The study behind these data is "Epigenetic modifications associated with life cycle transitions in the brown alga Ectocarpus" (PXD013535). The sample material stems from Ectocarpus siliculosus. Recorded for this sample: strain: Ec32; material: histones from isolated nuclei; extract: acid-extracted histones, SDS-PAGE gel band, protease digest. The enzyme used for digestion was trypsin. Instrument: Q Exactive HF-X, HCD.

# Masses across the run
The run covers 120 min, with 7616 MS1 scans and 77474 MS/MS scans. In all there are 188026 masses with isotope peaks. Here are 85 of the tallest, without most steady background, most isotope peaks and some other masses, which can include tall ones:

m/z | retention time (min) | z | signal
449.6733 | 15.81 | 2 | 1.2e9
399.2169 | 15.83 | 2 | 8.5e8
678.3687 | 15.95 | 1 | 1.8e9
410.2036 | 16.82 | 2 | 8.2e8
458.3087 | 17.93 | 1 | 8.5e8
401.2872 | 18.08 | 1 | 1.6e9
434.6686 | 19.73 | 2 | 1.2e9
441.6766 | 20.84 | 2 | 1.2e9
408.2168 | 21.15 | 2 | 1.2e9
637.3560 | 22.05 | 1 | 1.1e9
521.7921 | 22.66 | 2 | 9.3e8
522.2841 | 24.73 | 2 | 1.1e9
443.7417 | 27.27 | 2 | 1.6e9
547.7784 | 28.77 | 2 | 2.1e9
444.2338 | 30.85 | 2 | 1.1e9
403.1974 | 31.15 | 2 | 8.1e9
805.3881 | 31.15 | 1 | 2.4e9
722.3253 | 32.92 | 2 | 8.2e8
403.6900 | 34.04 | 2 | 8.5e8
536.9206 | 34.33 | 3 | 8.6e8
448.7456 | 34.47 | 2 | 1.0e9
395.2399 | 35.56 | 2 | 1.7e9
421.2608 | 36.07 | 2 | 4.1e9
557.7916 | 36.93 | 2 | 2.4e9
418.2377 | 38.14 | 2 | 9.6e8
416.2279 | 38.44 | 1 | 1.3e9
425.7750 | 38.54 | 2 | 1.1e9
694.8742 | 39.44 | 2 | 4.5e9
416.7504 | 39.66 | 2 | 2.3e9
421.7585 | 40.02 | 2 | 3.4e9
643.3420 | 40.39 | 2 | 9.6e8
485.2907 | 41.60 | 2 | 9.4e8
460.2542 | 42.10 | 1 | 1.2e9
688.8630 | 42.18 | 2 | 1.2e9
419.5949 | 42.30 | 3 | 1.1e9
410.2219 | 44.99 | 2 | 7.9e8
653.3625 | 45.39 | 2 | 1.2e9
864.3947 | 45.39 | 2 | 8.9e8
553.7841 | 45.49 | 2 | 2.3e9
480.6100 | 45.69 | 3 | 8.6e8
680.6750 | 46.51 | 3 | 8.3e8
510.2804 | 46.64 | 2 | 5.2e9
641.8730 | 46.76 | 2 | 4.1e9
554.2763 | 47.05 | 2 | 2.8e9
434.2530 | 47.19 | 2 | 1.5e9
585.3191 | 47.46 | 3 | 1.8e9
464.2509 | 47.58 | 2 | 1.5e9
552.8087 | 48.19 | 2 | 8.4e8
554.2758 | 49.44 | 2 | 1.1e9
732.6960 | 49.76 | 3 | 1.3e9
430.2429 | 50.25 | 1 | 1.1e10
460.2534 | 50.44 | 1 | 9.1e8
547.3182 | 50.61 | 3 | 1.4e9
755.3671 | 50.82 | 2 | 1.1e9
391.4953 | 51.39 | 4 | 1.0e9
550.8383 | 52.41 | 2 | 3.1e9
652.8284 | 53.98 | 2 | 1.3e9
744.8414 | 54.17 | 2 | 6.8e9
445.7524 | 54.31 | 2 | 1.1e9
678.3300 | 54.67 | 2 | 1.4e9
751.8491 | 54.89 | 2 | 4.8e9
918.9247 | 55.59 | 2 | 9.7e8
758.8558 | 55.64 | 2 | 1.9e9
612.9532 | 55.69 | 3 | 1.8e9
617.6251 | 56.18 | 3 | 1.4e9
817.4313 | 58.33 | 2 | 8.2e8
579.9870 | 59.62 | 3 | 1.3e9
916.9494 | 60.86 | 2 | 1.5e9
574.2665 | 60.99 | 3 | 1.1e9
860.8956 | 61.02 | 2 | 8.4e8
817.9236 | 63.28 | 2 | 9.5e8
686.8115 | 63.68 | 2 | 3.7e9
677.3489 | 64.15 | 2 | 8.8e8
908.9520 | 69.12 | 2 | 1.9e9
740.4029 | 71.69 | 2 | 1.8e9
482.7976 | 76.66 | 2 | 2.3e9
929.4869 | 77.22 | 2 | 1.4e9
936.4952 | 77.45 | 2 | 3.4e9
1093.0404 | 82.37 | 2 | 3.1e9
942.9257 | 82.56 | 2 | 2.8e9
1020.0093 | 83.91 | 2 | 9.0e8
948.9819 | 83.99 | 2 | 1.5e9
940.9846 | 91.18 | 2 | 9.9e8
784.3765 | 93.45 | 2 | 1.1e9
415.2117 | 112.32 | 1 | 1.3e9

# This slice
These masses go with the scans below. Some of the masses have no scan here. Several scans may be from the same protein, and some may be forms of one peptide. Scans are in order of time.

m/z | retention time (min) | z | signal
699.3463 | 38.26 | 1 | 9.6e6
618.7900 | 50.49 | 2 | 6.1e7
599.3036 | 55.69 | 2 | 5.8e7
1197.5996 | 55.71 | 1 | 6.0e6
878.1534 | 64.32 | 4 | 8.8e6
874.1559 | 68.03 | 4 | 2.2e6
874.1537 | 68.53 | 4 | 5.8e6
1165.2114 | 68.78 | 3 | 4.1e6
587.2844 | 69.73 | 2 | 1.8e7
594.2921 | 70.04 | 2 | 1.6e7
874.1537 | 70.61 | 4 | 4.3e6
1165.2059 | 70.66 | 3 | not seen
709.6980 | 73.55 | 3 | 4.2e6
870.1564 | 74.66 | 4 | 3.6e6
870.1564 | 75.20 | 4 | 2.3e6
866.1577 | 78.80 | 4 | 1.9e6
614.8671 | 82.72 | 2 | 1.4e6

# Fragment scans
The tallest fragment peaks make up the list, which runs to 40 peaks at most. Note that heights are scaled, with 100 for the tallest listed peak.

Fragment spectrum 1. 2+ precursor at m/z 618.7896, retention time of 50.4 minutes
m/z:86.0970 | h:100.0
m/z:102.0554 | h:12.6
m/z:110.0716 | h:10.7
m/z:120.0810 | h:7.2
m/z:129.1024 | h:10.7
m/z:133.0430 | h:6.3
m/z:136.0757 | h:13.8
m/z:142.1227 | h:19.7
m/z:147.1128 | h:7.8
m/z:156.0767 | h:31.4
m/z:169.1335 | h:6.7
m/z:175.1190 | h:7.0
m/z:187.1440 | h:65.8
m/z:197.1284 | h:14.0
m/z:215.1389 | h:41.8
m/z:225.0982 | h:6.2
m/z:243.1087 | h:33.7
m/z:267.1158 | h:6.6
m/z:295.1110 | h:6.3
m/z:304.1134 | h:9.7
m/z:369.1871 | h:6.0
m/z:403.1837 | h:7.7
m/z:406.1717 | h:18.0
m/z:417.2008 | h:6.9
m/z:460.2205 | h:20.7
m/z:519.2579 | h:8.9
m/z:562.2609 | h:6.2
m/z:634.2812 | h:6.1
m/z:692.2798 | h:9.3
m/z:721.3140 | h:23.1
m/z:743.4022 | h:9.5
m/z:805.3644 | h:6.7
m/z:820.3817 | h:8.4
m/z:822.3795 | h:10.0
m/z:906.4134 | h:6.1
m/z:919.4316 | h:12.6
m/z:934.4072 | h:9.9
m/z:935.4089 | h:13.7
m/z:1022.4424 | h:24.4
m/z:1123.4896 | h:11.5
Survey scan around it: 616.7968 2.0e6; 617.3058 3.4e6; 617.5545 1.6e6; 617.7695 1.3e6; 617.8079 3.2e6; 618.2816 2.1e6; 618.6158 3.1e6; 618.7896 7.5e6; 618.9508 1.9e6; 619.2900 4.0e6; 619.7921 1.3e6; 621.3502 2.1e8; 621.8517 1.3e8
Top candidate: ITSDVSDLYSH
ID confidence: 99%
From: C-CAP/cofactor C-like domain-containing protein (Esi_0124_0040, D7FIY2)
Assignments: 86.0970 [imm L/I] | 110.0716 [imm H] | 136.0757 [imm Y] | 156.0767 [y1] | 187.1440 [a2] | 197.1284 [b2-18] | 215.1389 [b2] | 225.0982 [y2-18] | 243.1087 [y2] | 304.1134 [internal TSD] | 403.1837 [internal TSDV] | 406.1717 [y3] | 417.2008 [b4] | 519.2579 [y4] | 634.2812 [y5] | 721.3140 [y6] | 820.3817 [y7] | 935.4089 [y8] | 1022.4424 [y9] | 1123.4896 [y10]

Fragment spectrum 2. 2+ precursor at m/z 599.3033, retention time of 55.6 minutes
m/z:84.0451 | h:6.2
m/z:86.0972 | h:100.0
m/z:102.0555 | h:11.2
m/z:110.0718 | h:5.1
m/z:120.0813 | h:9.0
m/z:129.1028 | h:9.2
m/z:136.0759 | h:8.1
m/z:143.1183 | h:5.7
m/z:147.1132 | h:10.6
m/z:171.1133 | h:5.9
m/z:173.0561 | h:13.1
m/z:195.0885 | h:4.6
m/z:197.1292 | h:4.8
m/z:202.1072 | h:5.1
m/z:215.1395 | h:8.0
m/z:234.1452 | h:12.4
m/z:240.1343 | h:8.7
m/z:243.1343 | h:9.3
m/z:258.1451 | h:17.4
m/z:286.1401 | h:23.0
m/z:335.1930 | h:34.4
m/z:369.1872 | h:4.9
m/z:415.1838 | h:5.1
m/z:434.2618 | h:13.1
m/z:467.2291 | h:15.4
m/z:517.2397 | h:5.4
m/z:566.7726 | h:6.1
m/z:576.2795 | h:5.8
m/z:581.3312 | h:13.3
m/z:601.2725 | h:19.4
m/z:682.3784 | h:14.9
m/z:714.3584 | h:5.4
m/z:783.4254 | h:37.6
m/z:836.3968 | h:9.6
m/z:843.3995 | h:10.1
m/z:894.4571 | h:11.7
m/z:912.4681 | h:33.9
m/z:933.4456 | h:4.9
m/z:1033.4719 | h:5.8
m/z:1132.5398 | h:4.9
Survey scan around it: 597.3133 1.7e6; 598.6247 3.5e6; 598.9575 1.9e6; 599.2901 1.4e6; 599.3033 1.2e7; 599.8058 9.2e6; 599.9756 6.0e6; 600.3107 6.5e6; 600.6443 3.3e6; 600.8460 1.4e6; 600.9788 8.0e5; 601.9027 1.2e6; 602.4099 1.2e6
Top candidate: DGLETTFVTSK
ID confidence: 99%
From: C-CAP/cofactor C-like domain-containing protein (Esi_0124_0040, D7FIY2)
Assignments: 84.0451 [imm E-18] | 86.0972 [imm L/I] | 102.0555 [imm E] | 120.0813 [imm F] | 129.1028 [y1-18] | 143.1183 [internal GL-28] | 147.1132 [y1] | 171.1133 [internal GL] | 173.0561 [b2] | 215.1395 [internal LE-28] | 234.1452 [y2] | 243.1343 [internal LE] | 258.1451 [a3] | 286.1401 [b3] | 335.1930 [y3] | 415.1838 [b4] | 434.2618 [y4] | 581.3312 [y5] | 682.3784 [y6] | 783.4254 [y7] | 894.4571 [y8-18] | 912.4681 [y8]

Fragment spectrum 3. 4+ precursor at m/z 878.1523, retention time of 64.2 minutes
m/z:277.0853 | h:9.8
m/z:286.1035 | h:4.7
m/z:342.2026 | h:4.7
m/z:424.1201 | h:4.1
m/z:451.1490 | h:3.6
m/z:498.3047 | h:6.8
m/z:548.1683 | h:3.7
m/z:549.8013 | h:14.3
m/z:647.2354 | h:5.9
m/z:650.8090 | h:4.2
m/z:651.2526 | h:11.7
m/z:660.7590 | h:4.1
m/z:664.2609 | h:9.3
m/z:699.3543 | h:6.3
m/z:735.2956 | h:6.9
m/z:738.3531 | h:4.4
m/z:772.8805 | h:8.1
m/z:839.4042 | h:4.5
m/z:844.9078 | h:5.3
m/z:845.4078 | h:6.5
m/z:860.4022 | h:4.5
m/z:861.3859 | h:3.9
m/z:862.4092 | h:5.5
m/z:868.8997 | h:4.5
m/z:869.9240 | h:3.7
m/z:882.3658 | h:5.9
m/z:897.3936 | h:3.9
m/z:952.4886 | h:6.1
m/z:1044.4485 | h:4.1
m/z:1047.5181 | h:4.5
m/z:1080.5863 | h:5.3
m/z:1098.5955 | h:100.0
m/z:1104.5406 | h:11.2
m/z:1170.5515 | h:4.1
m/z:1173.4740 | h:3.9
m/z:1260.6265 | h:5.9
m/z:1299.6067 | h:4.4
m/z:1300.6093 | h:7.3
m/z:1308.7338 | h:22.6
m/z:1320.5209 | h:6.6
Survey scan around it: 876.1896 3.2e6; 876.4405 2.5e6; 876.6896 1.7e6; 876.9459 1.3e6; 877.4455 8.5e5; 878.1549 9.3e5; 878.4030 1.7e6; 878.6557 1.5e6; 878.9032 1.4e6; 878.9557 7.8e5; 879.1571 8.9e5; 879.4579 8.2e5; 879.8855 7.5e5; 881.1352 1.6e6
Top candidate: SSEM(+15.99)NVAFPKPDSDEQM(+31.99)EMPIPEQFVHTIK
ID confidence: 20%
Other candidates: SSEM(+15.99)NVAFPKPDSDEQMEM(+31.99)PIPEQFVHTIK (confidence 20%)
Too few site-determining ions to place the modification firmly.
From: C-CAP/cofactor C-like domain-containing protein (Esi_0124_0040, D7FIY2), if the peptide is right
Assignments for the first candidate: 277.0853 [internal EM(+15.99)] | 286.1035 [b3-18] | 424.1201 [internal M(+31.99)EM] | 451.1490 [b4] | 498.3047 [y4] | 548.1683 [b5-17] | 549.8013 [y9^2] | 647.2354 [b6-17] | 664.2609 [b6] | 735.2956 [b7] | 738.3531 [internal PEQFVH] | 882.3658 [b8] | 1080.5863 [y9-18] | 1098.5955 [y9] | 1308.7338 [y11]

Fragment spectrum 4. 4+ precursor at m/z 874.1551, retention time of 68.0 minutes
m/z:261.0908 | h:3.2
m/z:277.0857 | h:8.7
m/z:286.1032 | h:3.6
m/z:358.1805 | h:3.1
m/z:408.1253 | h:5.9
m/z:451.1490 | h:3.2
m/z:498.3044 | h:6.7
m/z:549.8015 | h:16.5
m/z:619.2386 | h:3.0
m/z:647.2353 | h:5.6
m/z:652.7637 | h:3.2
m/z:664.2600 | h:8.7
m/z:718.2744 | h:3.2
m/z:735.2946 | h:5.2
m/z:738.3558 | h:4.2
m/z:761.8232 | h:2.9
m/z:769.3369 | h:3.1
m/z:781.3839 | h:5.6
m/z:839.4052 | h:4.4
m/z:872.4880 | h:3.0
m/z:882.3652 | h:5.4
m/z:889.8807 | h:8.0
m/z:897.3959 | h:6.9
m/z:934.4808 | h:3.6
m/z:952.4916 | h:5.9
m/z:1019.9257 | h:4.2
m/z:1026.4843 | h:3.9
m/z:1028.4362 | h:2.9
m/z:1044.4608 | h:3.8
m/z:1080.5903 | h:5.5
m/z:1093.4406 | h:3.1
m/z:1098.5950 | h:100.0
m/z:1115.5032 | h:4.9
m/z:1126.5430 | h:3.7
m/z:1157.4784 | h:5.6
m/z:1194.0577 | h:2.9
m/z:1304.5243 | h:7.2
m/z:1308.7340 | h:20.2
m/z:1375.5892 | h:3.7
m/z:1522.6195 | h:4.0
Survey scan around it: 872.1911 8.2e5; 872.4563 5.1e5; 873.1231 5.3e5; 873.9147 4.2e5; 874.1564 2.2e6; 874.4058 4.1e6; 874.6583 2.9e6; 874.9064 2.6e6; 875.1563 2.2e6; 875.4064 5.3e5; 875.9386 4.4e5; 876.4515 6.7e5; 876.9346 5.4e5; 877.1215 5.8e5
Top candidate: SSEM(+15.99)NVAFPKPDSDEQMEM(+15.99)PIPEQFVHTIK
ID confidence: 75%
Other candidates: SSEM(+15.99)NVAFPKPDSDEQM(+15.99)EMPIPEQFVHTIK (confidence 15%)
Too few site-determining ions to place the modification firmly.
From: C-CAP/cofactor C-like domain-containing protein (Esi_0124_0040, D7FIY2)
Assignments for the first candidate: 261.0908 [internal ME] | 277.0857 [internal EM(+15.99)] | 286.1032 [b3-18] | 358.1805 [internal M(+15.99)PI] | 408.1253 [internal MEM(+15.99)] | 451.1490 [b4] | 498.3044 [y4] | 549.8015 [y9^2] | 647.2353 [b6-17] | 664.2600 [b6] | 718.2744 [b7-17] | 735.2946 [b7] | 738.3558 [internal PEQFVH] | 882.3652 [b8] | 889.8807 [b16^2] | 1019.9257 [b18^2] | 1080.5903 [y9-18] | 1093.4406 [b19^2] | 1098.5950 [y9] | 1194.0577 [y20^2] | 1308.7340 [y11] | 1375.5892 [b24^2]

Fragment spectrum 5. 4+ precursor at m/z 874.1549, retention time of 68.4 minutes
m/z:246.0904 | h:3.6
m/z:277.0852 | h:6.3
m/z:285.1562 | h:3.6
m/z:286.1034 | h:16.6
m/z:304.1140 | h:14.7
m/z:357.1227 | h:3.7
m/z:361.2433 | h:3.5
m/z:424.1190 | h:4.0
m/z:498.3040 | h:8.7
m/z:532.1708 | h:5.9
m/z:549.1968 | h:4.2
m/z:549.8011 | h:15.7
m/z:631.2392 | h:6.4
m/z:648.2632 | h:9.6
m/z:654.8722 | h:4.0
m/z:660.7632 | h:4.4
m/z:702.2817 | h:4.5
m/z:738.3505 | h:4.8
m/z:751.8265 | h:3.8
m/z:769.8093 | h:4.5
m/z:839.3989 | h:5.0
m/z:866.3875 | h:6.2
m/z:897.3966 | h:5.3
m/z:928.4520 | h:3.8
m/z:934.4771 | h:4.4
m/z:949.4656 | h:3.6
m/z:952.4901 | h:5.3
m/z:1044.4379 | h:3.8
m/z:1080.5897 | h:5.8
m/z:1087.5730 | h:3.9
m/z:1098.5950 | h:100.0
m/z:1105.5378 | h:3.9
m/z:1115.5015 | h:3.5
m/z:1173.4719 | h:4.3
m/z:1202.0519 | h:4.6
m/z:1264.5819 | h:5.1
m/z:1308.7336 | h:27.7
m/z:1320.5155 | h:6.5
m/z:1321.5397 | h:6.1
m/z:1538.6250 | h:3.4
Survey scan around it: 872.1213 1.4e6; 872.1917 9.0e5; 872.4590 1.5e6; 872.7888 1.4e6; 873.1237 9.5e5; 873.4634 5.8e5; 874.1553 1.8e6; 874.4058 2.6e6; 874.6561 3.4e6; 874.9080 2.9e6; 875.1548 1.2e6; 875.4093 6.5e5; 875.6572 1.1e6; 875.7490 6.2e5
Top candidate: SSEMNVAFPKPDSDEQM(+15.99)EM(+15.99)PIPEQFVHTIK
ID confidence: 90%
From: C-CAP/cofactor C-like domain-containing protein (Esi_0124_0040, D7FIY2)
Assignments: 246.0904 [internal MN] | 277.0852 [internal M(+15.99)E] | 285.1562 [internal NVA] | 286.1034 [b3-18] | 304.1140 [b3] | 361.2433 [y3] | 424.1190 [internal M(+15.99)EM(+15.99)] | 498.3040 [y4] | 532.1708 [b5-17] | 549.1968 [b5] | 549.8011 [y9^2] | 631.2392 [b6-17] | 648.2632 [b6] | 654.8722 [y11^2] | 702.2817 [b7-17] | 866.3875 [b8] | 949.4656 [y24^3] | 1080.5897 [y9-18] | 1098.5950 [y9] | 1202.0519 [y20^2] | 1308.7336 [y11]

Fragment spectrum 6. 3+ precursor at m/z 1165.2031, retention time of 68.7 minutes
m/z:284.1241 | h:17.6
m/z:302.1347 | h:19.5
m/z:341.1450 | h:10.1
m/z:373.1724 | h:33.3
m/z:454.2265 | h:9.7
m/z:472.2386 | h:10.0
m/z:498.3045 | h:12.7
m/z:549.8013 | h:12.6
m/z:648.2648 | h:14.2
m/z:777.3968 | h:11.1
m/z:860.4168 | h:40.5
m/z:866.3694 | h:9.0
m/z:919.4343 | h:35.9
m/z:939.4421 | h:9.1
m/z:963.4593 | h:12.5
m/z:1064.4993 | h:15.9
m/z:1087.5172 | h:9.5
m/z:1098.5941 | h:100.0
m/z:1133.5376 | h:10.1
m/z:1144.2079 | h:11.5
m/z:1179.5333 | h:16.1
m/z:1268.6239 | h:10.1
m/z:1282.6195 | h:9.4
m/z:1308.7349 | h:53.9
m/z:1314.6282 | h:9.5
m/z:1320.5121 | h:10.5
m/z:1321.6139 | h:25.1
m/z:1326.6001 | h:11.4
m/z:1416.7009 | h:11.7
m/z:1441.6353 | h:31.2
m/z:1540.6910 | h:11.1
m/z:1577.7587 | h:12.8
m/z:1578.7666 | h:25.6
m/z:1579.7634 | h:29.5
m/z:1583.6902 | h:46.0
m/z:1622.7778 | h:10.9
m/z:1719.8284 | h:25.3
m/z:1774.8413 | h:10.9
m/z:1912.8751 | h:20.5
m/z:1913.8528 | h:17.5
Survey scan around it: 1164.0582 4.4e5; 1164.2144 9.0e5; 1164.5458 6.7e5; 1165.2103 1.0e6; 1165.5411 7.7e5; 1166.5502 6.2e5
Same neutral mass as scan 5, in a different charge state and at about the same time. The peaks in common include that scan's b6, b8, y4, y9, y9^2 and y11.
Top candidate: SSEMNVAFPKPDSDEQM(+15.99)EM(+15.99)PIPEQFVHTIK
ID confidence: 60%
From: C-CAP/cofactor C-like domain-containing protein (Esi_0124_0040, D7FIY2), if the peptide is right
Assignments: 498.3045 [y4] | 549.8013 [y9^2] | 648.2648 [b6] | 866.3694 [b8] | 1098.5941 [y9] | 1282.6195 [y22-64^2] | 1308.7349 [y11] | 1314.6282 [y22^2]

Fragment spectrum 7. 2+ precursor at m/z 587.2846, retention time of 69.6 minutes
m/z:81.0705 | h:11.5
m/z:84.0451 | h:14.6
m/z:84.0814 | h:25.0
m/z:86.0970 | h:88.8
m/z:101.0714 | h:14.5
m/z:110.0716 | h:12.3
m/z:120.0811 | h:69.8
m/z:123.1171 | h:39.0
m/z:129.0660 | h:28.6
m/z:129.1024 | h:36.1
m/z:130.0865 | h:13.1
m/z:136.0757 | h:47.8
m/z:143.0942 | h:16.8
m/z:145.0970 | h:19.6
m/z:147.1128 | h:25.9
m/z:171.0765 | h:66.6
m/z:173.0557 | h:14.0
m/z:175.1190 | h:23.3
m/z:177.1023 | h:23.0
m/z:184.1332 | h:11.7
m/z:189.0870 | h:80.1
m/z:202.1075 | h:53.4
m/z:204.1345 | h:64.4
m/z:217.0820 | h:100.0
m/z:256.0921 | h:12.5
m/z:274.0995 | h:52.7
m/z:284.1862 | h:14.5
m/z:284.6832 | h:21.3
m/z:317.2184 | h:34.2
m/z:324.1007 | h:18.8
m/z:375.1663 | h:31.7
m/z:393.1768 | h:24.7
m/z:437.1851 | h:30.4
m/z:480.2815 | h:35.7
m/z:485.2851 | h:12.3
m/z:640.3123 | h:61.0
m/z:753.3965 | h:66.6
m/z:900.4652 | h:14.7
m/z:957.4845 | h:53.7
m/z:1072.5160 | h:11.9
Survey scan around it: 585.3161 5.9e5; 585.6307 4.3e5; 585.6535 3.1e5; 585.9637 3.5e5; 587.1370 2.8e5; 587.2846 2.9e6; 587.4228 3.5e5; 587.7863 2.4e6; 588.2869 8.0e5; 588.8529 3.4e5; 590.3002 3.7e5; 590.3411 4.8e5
Top candidate: TDGFLC(+57.02)YLGK
ID confidence: 99%
From: C-CAP/cofactor C-like domain-containing protein (Esi_0124_0040, D7FIY2)
Assignments: 84.0814 [imm K-17] | 86.0970 [imm L/I] | 120.0811 [imm F] | 129.1024 [y1-18] | 130.0865 [y1-17] | 136.0757 [imm Y] | 147.1128 [y1] | 173.0557 [internal DG] | 189.0870 [a2] | 204.1345 [y2] | 217.0820 [b2] | 256.0921 [b3-18] | 317.2184 [y3] | 324.1007 [internal C(+57.02)Y] | 437.1851 [internal LC(+57.02)Y] | 480.2815 [y4] | 640.3123 [y5] | 753.3965 [y6] | 900.4652 [y7] | 957.4845 [y8] | 1072.5160 [y9]

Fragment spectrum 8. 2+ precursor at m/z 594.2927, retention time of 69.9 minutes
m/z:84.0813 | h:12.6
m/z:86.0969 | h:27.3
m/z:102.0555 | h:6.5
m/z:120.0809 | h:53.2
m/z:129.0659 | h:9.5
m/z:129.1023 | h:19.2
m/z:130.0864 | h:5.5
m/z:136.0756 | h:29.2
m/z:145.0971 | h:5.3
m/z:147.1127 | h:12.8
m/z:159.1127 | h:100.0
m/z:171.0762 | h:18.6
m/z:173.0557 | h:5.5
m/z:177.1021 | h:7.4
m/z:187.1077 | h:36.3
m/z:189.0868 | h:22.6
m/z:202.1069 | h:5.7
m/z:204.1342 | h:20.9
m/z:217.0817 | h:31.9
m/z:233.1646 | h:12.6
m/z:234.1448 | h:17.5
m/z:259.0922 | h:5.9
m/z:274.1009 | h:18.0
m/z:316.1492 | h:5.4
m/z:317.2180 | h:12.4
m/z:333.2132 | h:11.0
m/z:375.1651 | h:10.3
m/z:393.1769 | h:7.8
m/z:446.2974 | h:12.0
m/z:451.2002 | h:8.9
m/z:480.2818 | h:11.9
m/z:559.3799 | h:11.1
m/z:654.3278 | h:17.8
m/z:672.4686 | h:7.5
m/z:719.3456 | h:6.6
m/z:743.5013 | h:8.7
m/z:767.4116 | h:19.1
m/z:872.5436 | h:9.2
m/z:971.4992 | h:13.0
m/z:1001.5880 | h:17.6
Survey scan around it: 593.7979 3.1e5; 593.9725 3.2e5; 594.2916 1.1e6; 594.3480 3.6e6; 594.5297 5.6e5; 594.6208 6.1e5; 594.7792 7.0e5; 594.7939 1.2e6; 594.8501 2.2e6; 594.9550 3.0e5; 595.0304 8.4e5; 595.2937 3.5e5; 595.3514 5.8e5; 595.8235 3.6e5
Compared with scan 7, the neutral mass is about 14.02 Da heavier. Shared peaks include that scan's b2, y1, y2, y3 and y4. Moved by the same mass: that scan's y5 to 654.3278, y6 to 767.4116, y8 to 971.4992.
Top candidate: TDGFLC(+71.04)YLGK
ID confidence: 90%
From: C-CAP/cofactor C-like domain-containing protein (Esi_0124_0040, D7FIY2)
Assignments: 84.0813 [imm K-17] | 86.0969 [imm L/I] | 120.0809 [imm F] | 129.1023 [y1-18] | 130.0864 [y1-17] | 136.0756 [imm Y] | 147.1127 [y1] | 173.0557 [internal DG] | 187.1077 [y2-17] | 189.0868 [a2] | 204.1342 [y2] | 217.0817 [b2] | 274.1009 [b3] | 317.2180 [y3] | 451.2002 [internal LC(+71.04)Y] | 480.2818 [y4] | 654.3278 [y5] | 767.4116 [y6] | 971.4992 [y8]

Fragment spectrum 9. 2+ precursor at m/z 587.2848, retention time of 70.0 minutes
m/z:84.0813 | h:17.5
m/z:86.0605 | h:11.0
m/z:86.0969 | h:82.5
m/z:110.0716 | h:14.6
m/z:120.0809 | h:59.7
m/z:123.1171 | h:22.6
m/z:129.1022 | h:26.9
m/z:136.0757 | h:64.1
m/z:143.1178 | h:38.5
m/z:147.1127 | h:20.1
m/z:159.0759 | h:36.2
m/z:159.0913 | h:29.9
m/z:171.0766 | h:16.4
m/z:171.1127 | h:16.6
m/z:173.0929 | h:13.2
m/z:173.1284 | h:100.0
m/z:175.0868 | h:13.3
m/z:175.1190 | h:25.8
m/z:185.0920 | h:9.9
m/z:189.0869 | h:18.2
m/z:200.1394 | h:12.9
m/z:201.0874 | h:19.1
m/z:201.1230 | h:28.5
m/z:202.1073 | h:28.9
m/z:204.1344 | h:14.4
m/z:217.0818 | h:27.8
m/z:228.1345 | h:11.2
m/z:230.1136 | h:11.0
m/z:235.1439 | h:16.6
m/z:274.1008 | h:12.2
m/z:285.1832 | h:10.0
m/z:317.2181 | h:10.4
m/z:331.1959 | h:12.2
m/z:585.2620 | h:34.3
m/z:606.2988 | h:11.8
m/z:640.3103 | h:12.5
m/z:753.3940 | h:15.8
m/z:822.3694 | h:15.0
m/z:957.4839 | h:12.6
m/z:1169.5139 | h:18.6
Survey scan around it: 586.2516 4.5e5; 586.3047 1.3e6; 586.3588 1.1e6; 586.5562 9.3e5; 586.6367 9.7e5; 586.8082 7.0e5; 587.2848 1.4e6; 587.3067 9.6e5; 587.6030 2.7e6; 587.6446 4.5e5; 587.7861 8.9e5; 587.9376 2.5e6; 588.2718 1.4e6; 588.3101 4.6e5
Same precursor as scan 7 and at about the same time. Recurring here: scan 7's b2, y1, y2, y3, y5, y6 and y8.
Top candidate: TDGFLC(+57.02)YLGK
ID confidence: 99%
From: C-CAP/cofactor C-like domain-containing protein (Esi_0124_0040, D7FIY2)
Assignments: 84.0813 [imm K-17] | 86.0969 [imm L/I] | 120.0809 [imm F] | 129.1022 [y1-18] | 136.0757 [imm Y] | 147.1127 [y1] | 189.0869 [a2] | 204.1344 [y2] | 217.0818 [b2] | 274.1008 [b3] | 317.2181 [y3] | 640.3103 [y5] | 753.3940 [y6] | 957.4839 [y8]

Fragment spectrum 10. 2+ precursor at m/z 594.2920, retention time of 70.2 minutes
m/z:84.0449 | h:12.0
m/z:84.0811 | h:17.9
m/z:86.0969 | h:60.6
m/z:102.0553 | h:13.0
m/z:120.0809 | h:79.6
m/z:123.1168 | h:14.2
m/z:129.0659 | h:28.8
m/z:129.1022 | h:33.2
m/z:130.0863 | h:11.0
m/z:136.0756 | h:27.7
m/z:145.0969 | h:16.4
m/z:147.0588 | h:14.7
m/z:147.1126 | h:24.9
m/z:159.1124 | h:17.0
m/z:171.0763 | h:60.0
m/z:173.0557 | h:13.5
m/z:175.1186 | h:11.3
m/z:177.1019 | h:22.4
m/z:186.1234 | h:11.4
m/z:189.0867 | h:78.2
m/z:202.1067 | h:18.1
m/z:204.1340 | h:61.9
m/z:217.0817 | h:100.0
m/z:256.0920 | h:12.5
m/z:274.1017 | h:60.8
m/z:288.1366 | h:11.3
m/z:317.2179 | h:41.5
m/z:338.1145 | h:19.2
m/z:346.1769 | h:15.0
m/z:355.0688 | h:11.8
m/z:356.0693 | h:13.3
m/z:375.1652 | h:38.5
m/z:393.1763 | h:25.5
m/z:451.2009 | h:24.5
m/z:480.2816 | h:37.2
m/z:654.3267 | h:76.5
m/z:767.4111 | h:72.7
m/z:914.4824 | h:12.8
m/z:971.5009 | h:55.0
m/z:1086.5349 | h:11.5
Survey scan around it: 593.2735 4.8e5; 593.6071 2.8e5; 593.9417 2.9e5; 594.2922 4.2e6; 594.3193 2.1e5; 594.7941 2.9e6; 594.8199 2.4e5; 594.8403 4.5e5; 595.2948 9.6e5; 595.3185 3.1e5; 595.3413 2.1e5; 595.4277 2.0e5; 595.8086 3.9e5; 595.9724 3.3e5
Same precursor as scan 8 and at about the same time. Recurring here: scan 8's b3, y1, y2, y3, y4, y5, y6 and y8.
Top candidate: TDGFLC(+71.04)YLGK
ID confidence: 90%
From: C-CAP/cofactor C-like domain-containing protein (Esi_0124_0040, D7FIY2)
Assignments: 84.0811 [imm K-17] | 86.0969 [imm L/I] | 120.0809 [imm F] | 129.1022 [y1-18] | 130.0863 [y1-17] | 136.0756 [imm Y] | 147.1126 [y1] | 173.0557 [internal DG] | 186.1234 [y2-18] | 189.0867 [a2] | 204.1340 [y2] | 217.0817 [b2] | 256.0920 [b3-18] | 274.1017 [b3] | 288.1366 [internal LC(+71.04)] | 317.2179 [y3] | 338.1145 [internal C(+71.04)Y] | 451.2009 [internal LC(+71.04)Y] | 480.2816 [y4] | 654.3267 [y5] | 767.4111 [y6] | 914.4824 [y7] | 971.5009 [y8] | 1086.5349 [y9]

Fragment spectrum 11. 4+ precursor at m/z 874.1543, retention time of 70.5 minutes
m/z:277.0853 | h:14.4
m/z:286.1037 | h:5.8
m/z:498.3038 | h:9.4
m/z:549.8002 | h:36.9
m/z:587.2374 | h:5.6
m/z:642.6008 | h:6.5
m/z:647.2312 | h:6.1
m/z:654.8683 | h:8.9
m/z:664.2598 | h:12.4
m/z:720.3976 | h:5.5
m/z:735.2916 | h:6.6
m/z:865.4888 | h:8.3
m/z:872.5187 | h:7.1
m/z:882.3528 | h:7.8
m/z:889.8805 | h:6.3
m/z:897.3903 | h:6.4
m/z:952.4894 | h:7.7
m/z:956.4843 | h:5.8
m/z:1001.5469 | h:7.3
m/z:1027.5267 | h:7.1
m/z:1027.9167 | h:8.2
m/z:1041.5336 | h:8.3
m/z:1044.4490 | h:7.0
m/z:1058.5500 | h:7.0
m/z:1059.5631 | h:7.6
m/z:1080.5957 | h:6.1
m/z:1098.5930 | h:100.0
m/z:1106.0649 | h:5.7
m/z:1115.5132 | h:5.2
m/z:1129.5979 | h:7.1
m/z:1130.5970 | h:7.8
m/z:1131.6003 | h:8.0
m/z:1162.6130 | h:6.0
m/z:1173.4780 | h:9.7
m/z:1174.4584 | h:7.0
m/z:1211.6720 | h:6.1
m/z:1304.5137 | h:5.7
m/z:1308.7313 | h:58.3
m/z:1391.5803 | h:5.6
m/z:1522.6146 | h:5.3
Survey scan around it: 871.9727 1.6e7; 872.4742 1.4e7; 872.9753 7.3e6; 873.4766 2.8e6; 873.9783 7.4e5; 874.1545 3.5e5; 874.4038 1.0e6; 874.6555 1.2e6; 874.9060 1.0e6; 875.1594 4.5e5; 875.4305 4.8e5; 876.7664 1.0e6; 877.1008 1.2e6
Same precursor as scan 5, but 2 min later. A modification may sit on another residue here, which would move the fragments between the two sites. Recurring here: scan 5's y4, y9, y9^2, y11 and y11^2.
Top candidate: SSEM(+15.99)NVAFPKPDSDEQM(+15.99)EMPIPEQFVHTIK
ID confidence: 80%
Other candidates: SSEM(+15.99)NVAFPKPDSDEQMEM(+15.99)PIPEQFVHTIK (confidence 10%)
Too few site-determining ions to place the modification firmly.
From: C-CAP/cofactor C-like domain-containing protein (Esi_0124_0040, D7FIY2)
Assignments for the first candidate: 277.0853 [internal EM(+15.99)] | 286.1037 [b3-18] | 498.3038 [y4] | 549.8002 [y9^2] | 647.2312 [b6-17] | 654.8683 [y11^2] | 664.2598 [b6] | 735.2916 [b7] | 889.8805 [b16^2] | 1001.5469 [y8] | 1027.9167 [b18^2] | 1098.5930 [y9] | 1211.6720 [y10] | 1308.7313 [y11]

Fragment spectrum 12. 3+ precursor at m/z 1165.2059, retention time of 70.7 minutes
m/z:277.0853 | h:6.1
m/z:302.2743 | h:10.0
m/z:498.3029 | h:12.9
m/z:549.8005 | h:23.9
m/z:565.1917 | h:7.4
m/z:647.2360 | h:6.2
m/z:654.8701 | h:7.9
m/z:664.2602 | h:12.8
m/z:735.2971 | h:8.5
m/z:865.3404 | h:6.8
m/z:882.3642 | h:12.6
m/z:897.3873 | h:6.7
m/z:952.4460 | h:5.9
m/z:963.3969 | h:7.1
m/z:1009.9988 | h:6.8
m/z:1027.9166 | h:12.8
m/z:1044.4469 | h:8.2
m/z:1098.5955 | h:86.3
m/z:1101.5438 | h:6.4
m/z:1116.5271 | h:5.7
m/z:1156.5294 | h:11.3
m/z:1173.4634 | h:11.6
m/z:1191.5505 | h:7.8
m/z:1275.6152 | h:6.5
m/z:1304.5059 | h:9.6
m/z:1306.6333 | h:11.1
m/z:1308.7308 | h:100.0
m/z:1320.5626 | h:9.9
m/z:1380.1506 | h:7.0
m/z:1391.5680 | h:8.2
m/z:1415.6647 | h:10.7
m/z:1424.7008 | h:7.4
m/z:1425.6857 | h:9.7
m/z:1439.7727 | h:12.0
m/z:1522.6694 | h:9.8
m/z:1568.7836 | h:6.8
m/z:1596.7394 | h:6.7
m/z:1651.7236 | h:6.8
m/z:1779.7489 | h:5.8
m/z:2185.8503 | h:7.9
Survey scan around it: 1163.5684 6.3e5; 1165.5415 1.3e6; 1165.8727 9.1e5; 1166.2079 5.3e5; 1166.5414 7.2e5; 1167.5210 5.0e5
Same neutral mass as scan 5, in a different charge state, but 2 min later. A modification may sit on another residue here, which would move the fragments between the two sites. Shared peaks include that scan's y4, y9, y9^2, y11 and y11^2.
Top candidate: SSEM(+15.99)NVAFPKPDSDEQM(+15.99)EMPIPEQFVHTIK
ID confidence: 90%
From: C-CAP/cofactor C-like domain-containing protein (Esi_0124_0040, D7FIY2)
Assignments: 277.0853 [internal EM(+15.99)] | 498.3029 [y4] | 549.8005 [y9^2] | 565.1917 [b5] | 647.2360 [b6-17] | 654.8701 [y11^2] | 664.2602 [b6] | 735.2971 [b7] | 865.3404 [b8-17] | 882.3642 [b8] | 963.3969 [b17^2] | 1027.9166 [b18^2] | 1098.5955 [y9] | 1306.6333 [y22^2] | 1308.7308 [y11] | 1380.1506 [y23^2] | 1415.6647 [y24^2] | 1439.7727 [y12] | 2185.8503 [b19]

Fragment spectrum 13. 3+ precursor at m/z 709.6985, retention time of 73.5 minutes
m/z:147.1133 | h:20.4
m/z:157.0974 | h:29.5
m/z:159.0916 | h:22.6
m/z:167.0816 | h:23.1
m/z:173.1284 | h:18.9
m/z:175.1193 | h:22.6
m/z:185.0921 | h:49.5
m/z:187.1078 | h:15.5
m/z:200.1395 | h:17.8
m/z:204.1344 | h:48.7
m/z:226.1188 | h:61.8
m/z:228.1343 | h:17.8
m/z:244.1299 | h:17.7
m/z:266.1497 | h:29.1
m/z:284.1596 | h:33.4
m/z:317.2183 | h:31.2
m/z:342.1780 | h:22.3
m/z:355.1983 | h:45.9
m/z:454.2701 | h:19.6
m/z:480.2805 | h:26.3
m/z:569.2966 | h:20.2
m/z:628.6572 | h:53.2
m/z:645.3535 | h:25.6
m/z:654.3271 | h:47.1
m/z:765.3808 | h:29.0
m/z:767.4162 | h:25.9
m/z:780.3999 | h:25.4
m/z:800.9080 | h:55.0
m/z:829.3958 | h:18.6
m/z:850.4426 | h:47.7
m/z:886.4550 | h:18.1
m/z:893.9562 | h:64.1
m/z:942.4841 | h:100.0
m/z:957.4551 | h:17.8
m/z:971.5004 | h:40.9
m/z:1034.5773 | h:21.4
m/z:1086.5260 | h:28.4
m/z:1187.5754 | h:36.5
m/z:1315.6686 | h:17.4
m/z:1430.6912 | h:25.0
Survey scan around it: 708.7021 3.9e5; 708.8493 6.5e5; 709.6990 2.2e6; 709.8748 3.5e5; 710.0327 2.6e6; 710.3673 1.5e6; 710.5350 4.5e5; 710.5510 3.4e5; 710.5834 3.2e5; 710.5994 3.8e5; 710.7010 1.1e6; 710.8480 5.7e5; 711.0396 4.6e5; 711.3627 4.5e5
Compared with scan 8, the neutral mass is about 939.50 Da heavier. Shared peaks include scan 8's y1, y2, y3, y4, y5, y6 and y8.
Top candidate: GSVPSVAVDKTDGFLC(+71.04)YLGK
ID confidence: 90%
From: C-CAP/cofactor C-like domain-containing protein (Esi_0124_0040, D7FIY2)
Assignments: 147.1133 [y1] | 157.0974 [internal PS-28] | 167.0816 [internal PS-18] | 185.0921 [internal PS] | 187.1078 [y2-17] | 204.1344 [y2] | 226.1188 [b3-18] | 244.1299 [b3] | 266.1497 [internal SVP-18] | 284.1596 [internal SVP] | 317.2183 [y3] | 355.1983 [internal PSVA] | 480.2805 [y4] | 569.2966 [internal PSVAVD] | 628.6572 [y17^3] | 654.3271 [y5] | 765.3808 [y13^2] | 767.4162 [y6] | 800.9080 [y14^2] | 850.4426 [y15^2] | 893.9562 [y16^2] | 942.4841 [y17^2] | 971.5004 [y8] | 1086.5260 [y9] | 1187.5754 [y10] | 1315.6686 [y11] | 1430.6912 [y12]

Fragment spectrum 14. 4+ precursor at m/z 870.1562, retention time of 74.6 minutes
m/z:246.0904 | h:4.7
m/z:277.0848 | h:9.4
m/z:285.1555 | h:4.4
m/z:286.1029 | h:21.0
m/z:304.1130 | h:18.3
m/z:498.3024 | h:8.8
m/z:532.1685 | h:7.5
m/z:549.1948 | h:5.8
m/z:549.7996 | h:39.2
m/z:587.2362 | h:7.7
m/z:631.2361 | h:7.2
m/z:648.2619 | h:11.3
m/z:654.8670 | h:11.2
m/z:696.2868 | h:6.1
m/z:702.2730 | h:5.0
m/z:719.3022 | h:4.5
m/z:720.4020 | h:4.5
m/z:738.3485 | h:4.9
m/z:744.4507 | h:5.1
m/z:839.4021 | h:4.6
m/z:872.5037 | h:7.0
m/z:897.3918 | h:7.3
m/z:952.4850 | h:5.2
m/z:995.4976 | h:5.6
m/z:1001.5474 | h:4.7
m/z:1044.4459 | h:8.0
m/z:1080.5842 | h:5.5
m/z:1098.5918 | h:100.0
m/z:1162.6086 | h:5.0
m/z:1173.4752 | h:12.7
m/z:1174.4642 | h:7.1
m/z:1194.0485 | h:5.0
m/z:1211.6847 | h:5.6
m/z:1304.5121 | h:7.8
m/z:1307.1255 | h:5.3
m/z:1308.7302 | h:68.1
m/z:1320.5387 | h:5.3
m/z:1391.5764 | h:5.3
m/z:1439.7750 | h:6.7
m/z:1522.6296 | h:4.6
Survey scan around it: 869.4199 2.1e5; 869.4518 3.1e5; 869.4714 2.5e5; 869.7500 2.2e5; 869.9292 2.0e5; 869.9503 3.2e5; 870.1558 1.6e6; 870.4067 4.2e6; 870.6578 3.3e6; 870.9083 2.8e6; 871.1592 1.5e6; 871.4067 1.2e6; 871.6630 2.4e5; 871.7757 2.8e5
Against scan 5, this peptide measures about 15.99 Da lighter. The peaks in common include scan 5's b3, b5, b6, y4, y9, y9^2, y11 and y11^2. Shifted by that mass, divided by the ion's charge: that scan's y20^2 to 1194.0485.
Top candidate: SSEMNVAFPKPDSDEQM(+15.99)EMPIPEQFVHTIK
ID confidence: 85%
Other candidates: SSEMNVAFPKPDSDEQMEM(+15.99)PIPEQFVHTIK (confidence 5%)
Too few site-determining ions to place the modification firmly.
From: C-CAP/cofactor C-like domain-containing protein (Esi_0124_0040, D7FIY2)
Assignments for the first candidate: 246.0904 [internal MN] | 277.0848 [internal M(+15.99)E] | 285.1555 [internal NVA] | 286.1029 [b3-18] | 304.1130 [b3] | 498.3024 [y4] | 532.1685 [b5-17] | 549.1948 [b5] | 549.7996 [y9^2] | 631.2361 [b6-17] | 648.2619 [b6] | 654.8670 [y11^2] | 702.2730 [b7-17] | 719.3022 [b7] | 720.4020 [y12^2] | 744.4507 [y6] | 872.5037 [y7] | 1001.5474 [y8] | 1080.5842 [y9-18] | 1098.5918 [y9] | 1194.0485 [y20^2] | 1211.6847 [y10] | 1308.7302 [y11] | 1439.7750 [y12]

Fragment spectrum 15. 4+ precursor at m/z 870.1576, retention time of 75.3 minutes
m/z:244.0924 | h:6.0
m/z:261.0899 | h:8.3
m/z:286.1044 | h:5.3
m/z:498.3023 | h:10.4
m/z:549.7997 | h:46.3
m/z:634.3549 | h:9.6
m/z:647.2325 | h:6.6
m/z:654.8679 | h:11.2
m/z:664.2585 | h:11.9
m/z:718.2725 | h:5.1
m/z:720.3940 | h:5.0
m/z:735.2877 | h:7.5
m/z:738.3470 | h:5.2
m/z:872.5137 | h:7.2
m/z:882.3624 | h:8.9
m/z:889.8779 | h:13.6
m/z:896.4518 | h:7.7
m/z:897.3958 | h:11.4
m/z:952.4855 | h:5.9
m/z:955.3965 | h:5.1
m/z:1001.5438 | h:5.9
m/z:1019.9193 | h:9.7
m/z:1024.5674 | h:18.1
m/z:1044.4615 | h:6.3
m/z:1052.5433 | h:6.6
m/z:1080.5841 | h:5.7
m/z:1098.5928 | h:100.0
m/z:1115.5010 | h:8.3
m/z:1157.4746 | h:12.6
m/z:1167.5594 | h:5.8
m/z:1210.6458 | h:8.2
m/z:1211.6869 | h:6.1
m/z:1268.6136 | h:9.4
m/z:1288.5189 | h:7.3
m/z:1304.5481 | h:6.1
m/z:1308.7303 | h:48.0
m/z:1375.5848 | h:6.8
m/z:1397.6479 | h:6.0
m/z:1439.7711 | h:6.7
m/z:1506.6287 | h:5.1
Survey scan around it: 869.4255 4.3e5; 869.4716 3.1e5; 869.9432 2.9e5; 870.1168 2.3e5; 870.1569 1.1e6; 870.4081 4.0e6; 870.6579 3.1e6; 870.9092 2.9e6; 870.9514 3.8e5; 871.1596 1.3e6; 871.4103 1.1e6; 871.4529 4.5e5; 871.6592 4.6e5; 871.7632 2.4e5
Same precursor as scan 14. A modification may sit on another residue here, which would move the fragments between the two sites. The peaks in common include scan 14's y8, y9, y9^2, y10, y11, y11^2, y12 and y12^2.
Top candidate: SSEM(+15.99)NVAFPKPDSDEQMEMPIPEQFVHTIK
ID confidence: 90%
From: C-CAP/cofactor C-like domain-containing protein (Esi_0124_0040, D7FIY2)
Assignments: 261.0899 [internal ME] | 286.1044 [b3-18] | 498.3023 [y4] | 549.7997 [y9^2] | 647.2325 [b6-17] | 654.8679 [y11^2] | 664.2585 [b6] | 718.2725 [b7-17] | 720.3940 [y12^2] | 882.3624 [b8] | 889.8779 [b16^2] | 955.3965 [b17^2] | 1001.5438 [y8] | 1019.9193 [b18^2] | 1080.5841 [y9-18] | 1098.5928 [y9] | 1211.6869 [y10] | 1308.7303 [y11] | 1439.7711 [y12]

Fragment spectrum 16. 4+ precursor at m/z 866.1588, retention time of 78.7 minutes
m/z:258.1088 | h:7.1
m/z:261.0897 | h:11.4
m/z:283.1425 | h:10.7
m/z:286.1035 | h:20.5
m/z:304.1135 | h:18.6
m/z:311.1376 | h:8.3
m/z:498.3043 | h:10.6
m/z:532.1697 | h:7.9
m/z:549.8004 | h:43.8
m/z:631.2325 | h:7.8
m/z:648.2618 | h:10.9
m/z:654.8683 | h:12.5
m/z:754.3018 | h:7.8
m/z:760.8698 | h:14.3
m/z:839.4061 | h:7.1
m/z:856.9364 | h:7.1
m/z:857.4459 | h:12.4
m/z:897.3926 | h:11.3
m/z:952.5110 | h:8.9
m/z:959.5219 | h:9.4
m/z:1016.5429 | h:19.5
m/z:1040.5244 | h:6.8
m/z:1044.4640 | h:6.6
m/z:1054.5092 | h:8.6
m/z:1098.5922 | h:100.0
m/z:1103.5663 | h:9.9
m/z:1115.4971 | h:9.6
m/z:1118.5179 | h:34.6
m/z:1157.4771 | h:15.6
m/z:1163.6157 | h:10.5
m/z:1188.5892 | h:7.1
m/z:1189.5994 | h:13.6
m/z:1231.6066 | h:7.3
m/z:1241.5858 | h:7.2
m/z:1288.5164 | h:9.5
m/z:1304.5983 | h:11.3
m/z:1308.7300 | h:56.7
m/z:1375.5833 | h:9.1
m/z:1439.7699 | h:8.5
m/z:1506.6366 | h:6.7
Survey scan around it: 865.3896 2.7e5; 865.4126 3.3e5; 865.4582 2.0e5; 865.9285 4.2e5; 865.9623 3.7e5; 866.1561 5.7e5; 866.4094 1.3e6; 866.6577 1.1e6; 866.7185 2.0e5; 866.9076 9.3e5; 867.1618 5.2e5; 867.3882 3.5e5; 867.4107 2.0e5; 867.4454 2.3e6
Compared with scan 14, this peptide measures about 15.99 Da lighter. Recurring here: that scan's b3, b6, y4, y9, y9^2, y11, y11^2 and y12.
Top candidate: SSEMNVAFPKPDSDEQMEMPIPEQFVHTIK
ID confidence: 60%
From: C-CAP/cofactor C-like domain-containing protein (Esi_0124_0040, D7FIY2), if the peptide is right
Assignments: 258.1088 [internal EQ] | 261.0897 [internal EM] | 286.1035 [b3-18] | 304.1135 [b3] | 498.3043 [y4] | 532.1697 [b5-17] | 549.8004 [y9^2] | 631.2325 [b6-17] | 648.2618 [b6] | 654.8683 [y11^2] | 1098.5922 [y9] | 1241.5858 [y21-17^2] | 1308.7300 [y11] | 1439.7699 [y12]

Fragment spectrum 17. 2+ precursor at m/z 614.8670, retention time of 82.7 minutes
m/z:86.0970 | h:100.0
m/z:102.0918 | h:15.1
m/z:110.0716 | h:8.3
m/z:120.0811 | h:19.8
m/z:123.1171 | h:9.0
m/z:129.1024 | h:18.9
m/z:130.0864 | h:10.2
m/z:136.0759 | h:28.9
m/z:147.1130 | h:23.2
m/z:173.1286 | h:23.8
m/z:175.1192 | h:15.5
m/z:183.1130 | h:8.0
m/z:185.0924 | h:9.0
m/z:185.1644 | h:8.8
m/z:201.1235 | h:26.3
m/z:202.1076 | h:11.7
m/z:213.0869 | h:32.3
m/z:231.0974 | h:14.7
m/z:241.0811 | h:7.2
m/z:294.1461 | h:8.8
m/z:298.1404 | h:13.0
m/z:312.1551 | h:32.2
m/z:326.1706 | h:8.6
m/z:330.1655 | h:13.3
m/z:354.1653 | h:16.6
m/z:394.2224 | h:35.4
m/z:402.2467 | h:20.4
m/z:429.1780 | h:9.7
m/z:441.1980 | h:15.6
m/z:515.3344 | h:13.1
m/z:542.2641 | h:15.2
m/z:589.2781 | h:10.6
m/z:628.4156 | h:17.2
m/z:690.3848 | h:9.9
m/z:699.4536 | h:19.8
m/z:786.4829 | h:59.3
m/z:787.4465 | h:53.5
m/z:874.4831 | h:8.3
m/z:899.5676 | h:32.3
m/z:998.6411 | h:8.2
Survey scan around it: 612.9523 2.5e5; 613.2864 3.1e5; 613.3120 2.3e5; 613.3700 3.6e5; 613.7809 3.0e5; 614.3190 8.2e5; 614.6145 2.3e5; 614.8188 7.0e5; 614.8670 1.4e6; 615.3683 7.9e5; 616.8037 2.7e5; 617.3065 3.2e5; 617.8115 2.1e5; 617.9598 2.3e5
Top candidate: ETVLSALIGVAR
ID confidence: 99%
From: Interferon-related developmental regulator N-terminal domain-containing protein (Esi_0062_0113, D8LR70)
Assignments: 86.0970 [imm L/I] | 173.1286 [internal TV-28] | 175.1192 [y1] | 183.1130 [internal TV-18] | 201.1235 [internal TV] | 213.0869 [b2-18] | 231.0974 [b2] | 312.1551 [b3-18] | 330.1655 [b3] | 402.2467 [y4] | 515.3344 [y5] | 628.4156 [y6] | 699.4536 [y7] | 786.4829 [y8] | 899.5676 [y9] | 998.6411 [y10]

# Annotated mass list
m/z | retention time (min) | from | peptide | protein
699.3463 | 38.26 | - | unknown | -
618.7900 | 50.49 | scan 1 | ITSDVSDLYSH | C-CAP/cofactor C-like domain-containing protein (D7FIY2)
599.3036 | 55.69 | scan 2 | DGLETTFVTSK | C-CAP/cofactor C-like domain-containing protein (D7FIY2)
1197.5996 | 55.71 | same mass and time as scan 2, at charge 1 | DGLETTFVTSK | C-CAP/cofactor C-like domain-containing protein (D7FIY2)
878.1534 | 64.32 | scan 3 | SSEM(+15.99)NVAFPKPDSDEQM(+31.99)EMPIPEQFVHTIK (only a guess) | C-CAP/cofactor C-like domain-containing protein (D7FIY2), if the peptide is right
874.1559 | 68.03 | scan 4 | SSEM(+15.99)NVAFPKPDSDEQMEM(+15.99)PIPEQFVHTIK (site uncertain) | C-CAP/cofactor C-like domain-containing protein (D7FIY2)
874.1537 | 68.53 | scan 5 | SSEMNVAFPKPDSDEQM(+15.99)EM(+15.99)PIPEQFVHTIK | C-CAP/cofactor C-like domain-containing protein (D7FIY2)
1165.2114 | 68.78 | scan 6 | SSEMNVAFPKPDSDEQM(+15.99)EM(+15.99)PIPEQFVHTIK (uncertain) | C-CAP/cofactor C-like domain-containing protein (D7FIY2), if the peptide is right
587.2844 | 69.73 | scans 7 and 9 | TDGFLC(+57.02)YLGK | C-CAP/cofactor C-like domain-containing protein (D7FIY2)
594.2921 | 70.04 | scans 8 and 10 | TDGFLC(+71.04)YLGK | C-CAP/cofactor C-like domain-containing protein (D7FIY2)
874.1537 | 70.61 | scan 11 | SSEM(+15.99)NVAFPKPDSDEQM(+15.99)EMPIPEQFVHTIK (site uncertain) | C-CAP/cofactor C-like domain-containing protein (D7FIY2)
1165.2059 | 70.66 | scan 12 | SSEM(+15.99)NVAFPKPDSDEQM(+15.99)EMPIPEQFVHTIK | C-CAP/cofactor C-like domain-containing protein (D7FIY2)
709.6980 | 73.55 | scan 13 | GSVPSVAVDKTDGFLC(+71.04)YLGK | C-CAP/cofactor C-like domain-containing protein (D7FIY2)
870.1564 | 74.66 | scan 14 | SSEMNVAFPKPDSDEQM(+15.99)EMPIPEQFVHTIK (site uncertain) | C-CAP/cofactor C-like domain-containing protein (D7FIY2)
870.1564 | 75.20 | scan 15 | SSEM(+15.99)NVAFPKPDSDEQMEMPIPEQFVHTIK | C-CAP/cofactor C-like domain-containing protein (D7FIY2)
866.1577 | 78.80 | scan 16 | SSEMNVAFPKPDSDEQMEMPIPEQFVHTIK (uncertain) | C-CAP/cofactor C-like domain-containing protein (D7FIY2), if the peptide is right
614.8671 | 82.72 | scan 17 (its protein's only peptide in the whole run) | ETVLSALIGVAR | Interferon-related developmental regulator N-terminal domain-containing protein (D8LR70) (rests on one peptide)

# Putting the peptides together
- Scans 1, 2, 4, 5, 7, 8, 9, 10, 11, 12, 13, 14 and 15: 5 peptides of C-CAP/cofactor C-like domain-containing protein (Esi_0124_0040, D7FIY2). These scans cover residues 366-426 and 433-443 of its 443 residues. Scans 3, 6 and 16 may belong here too.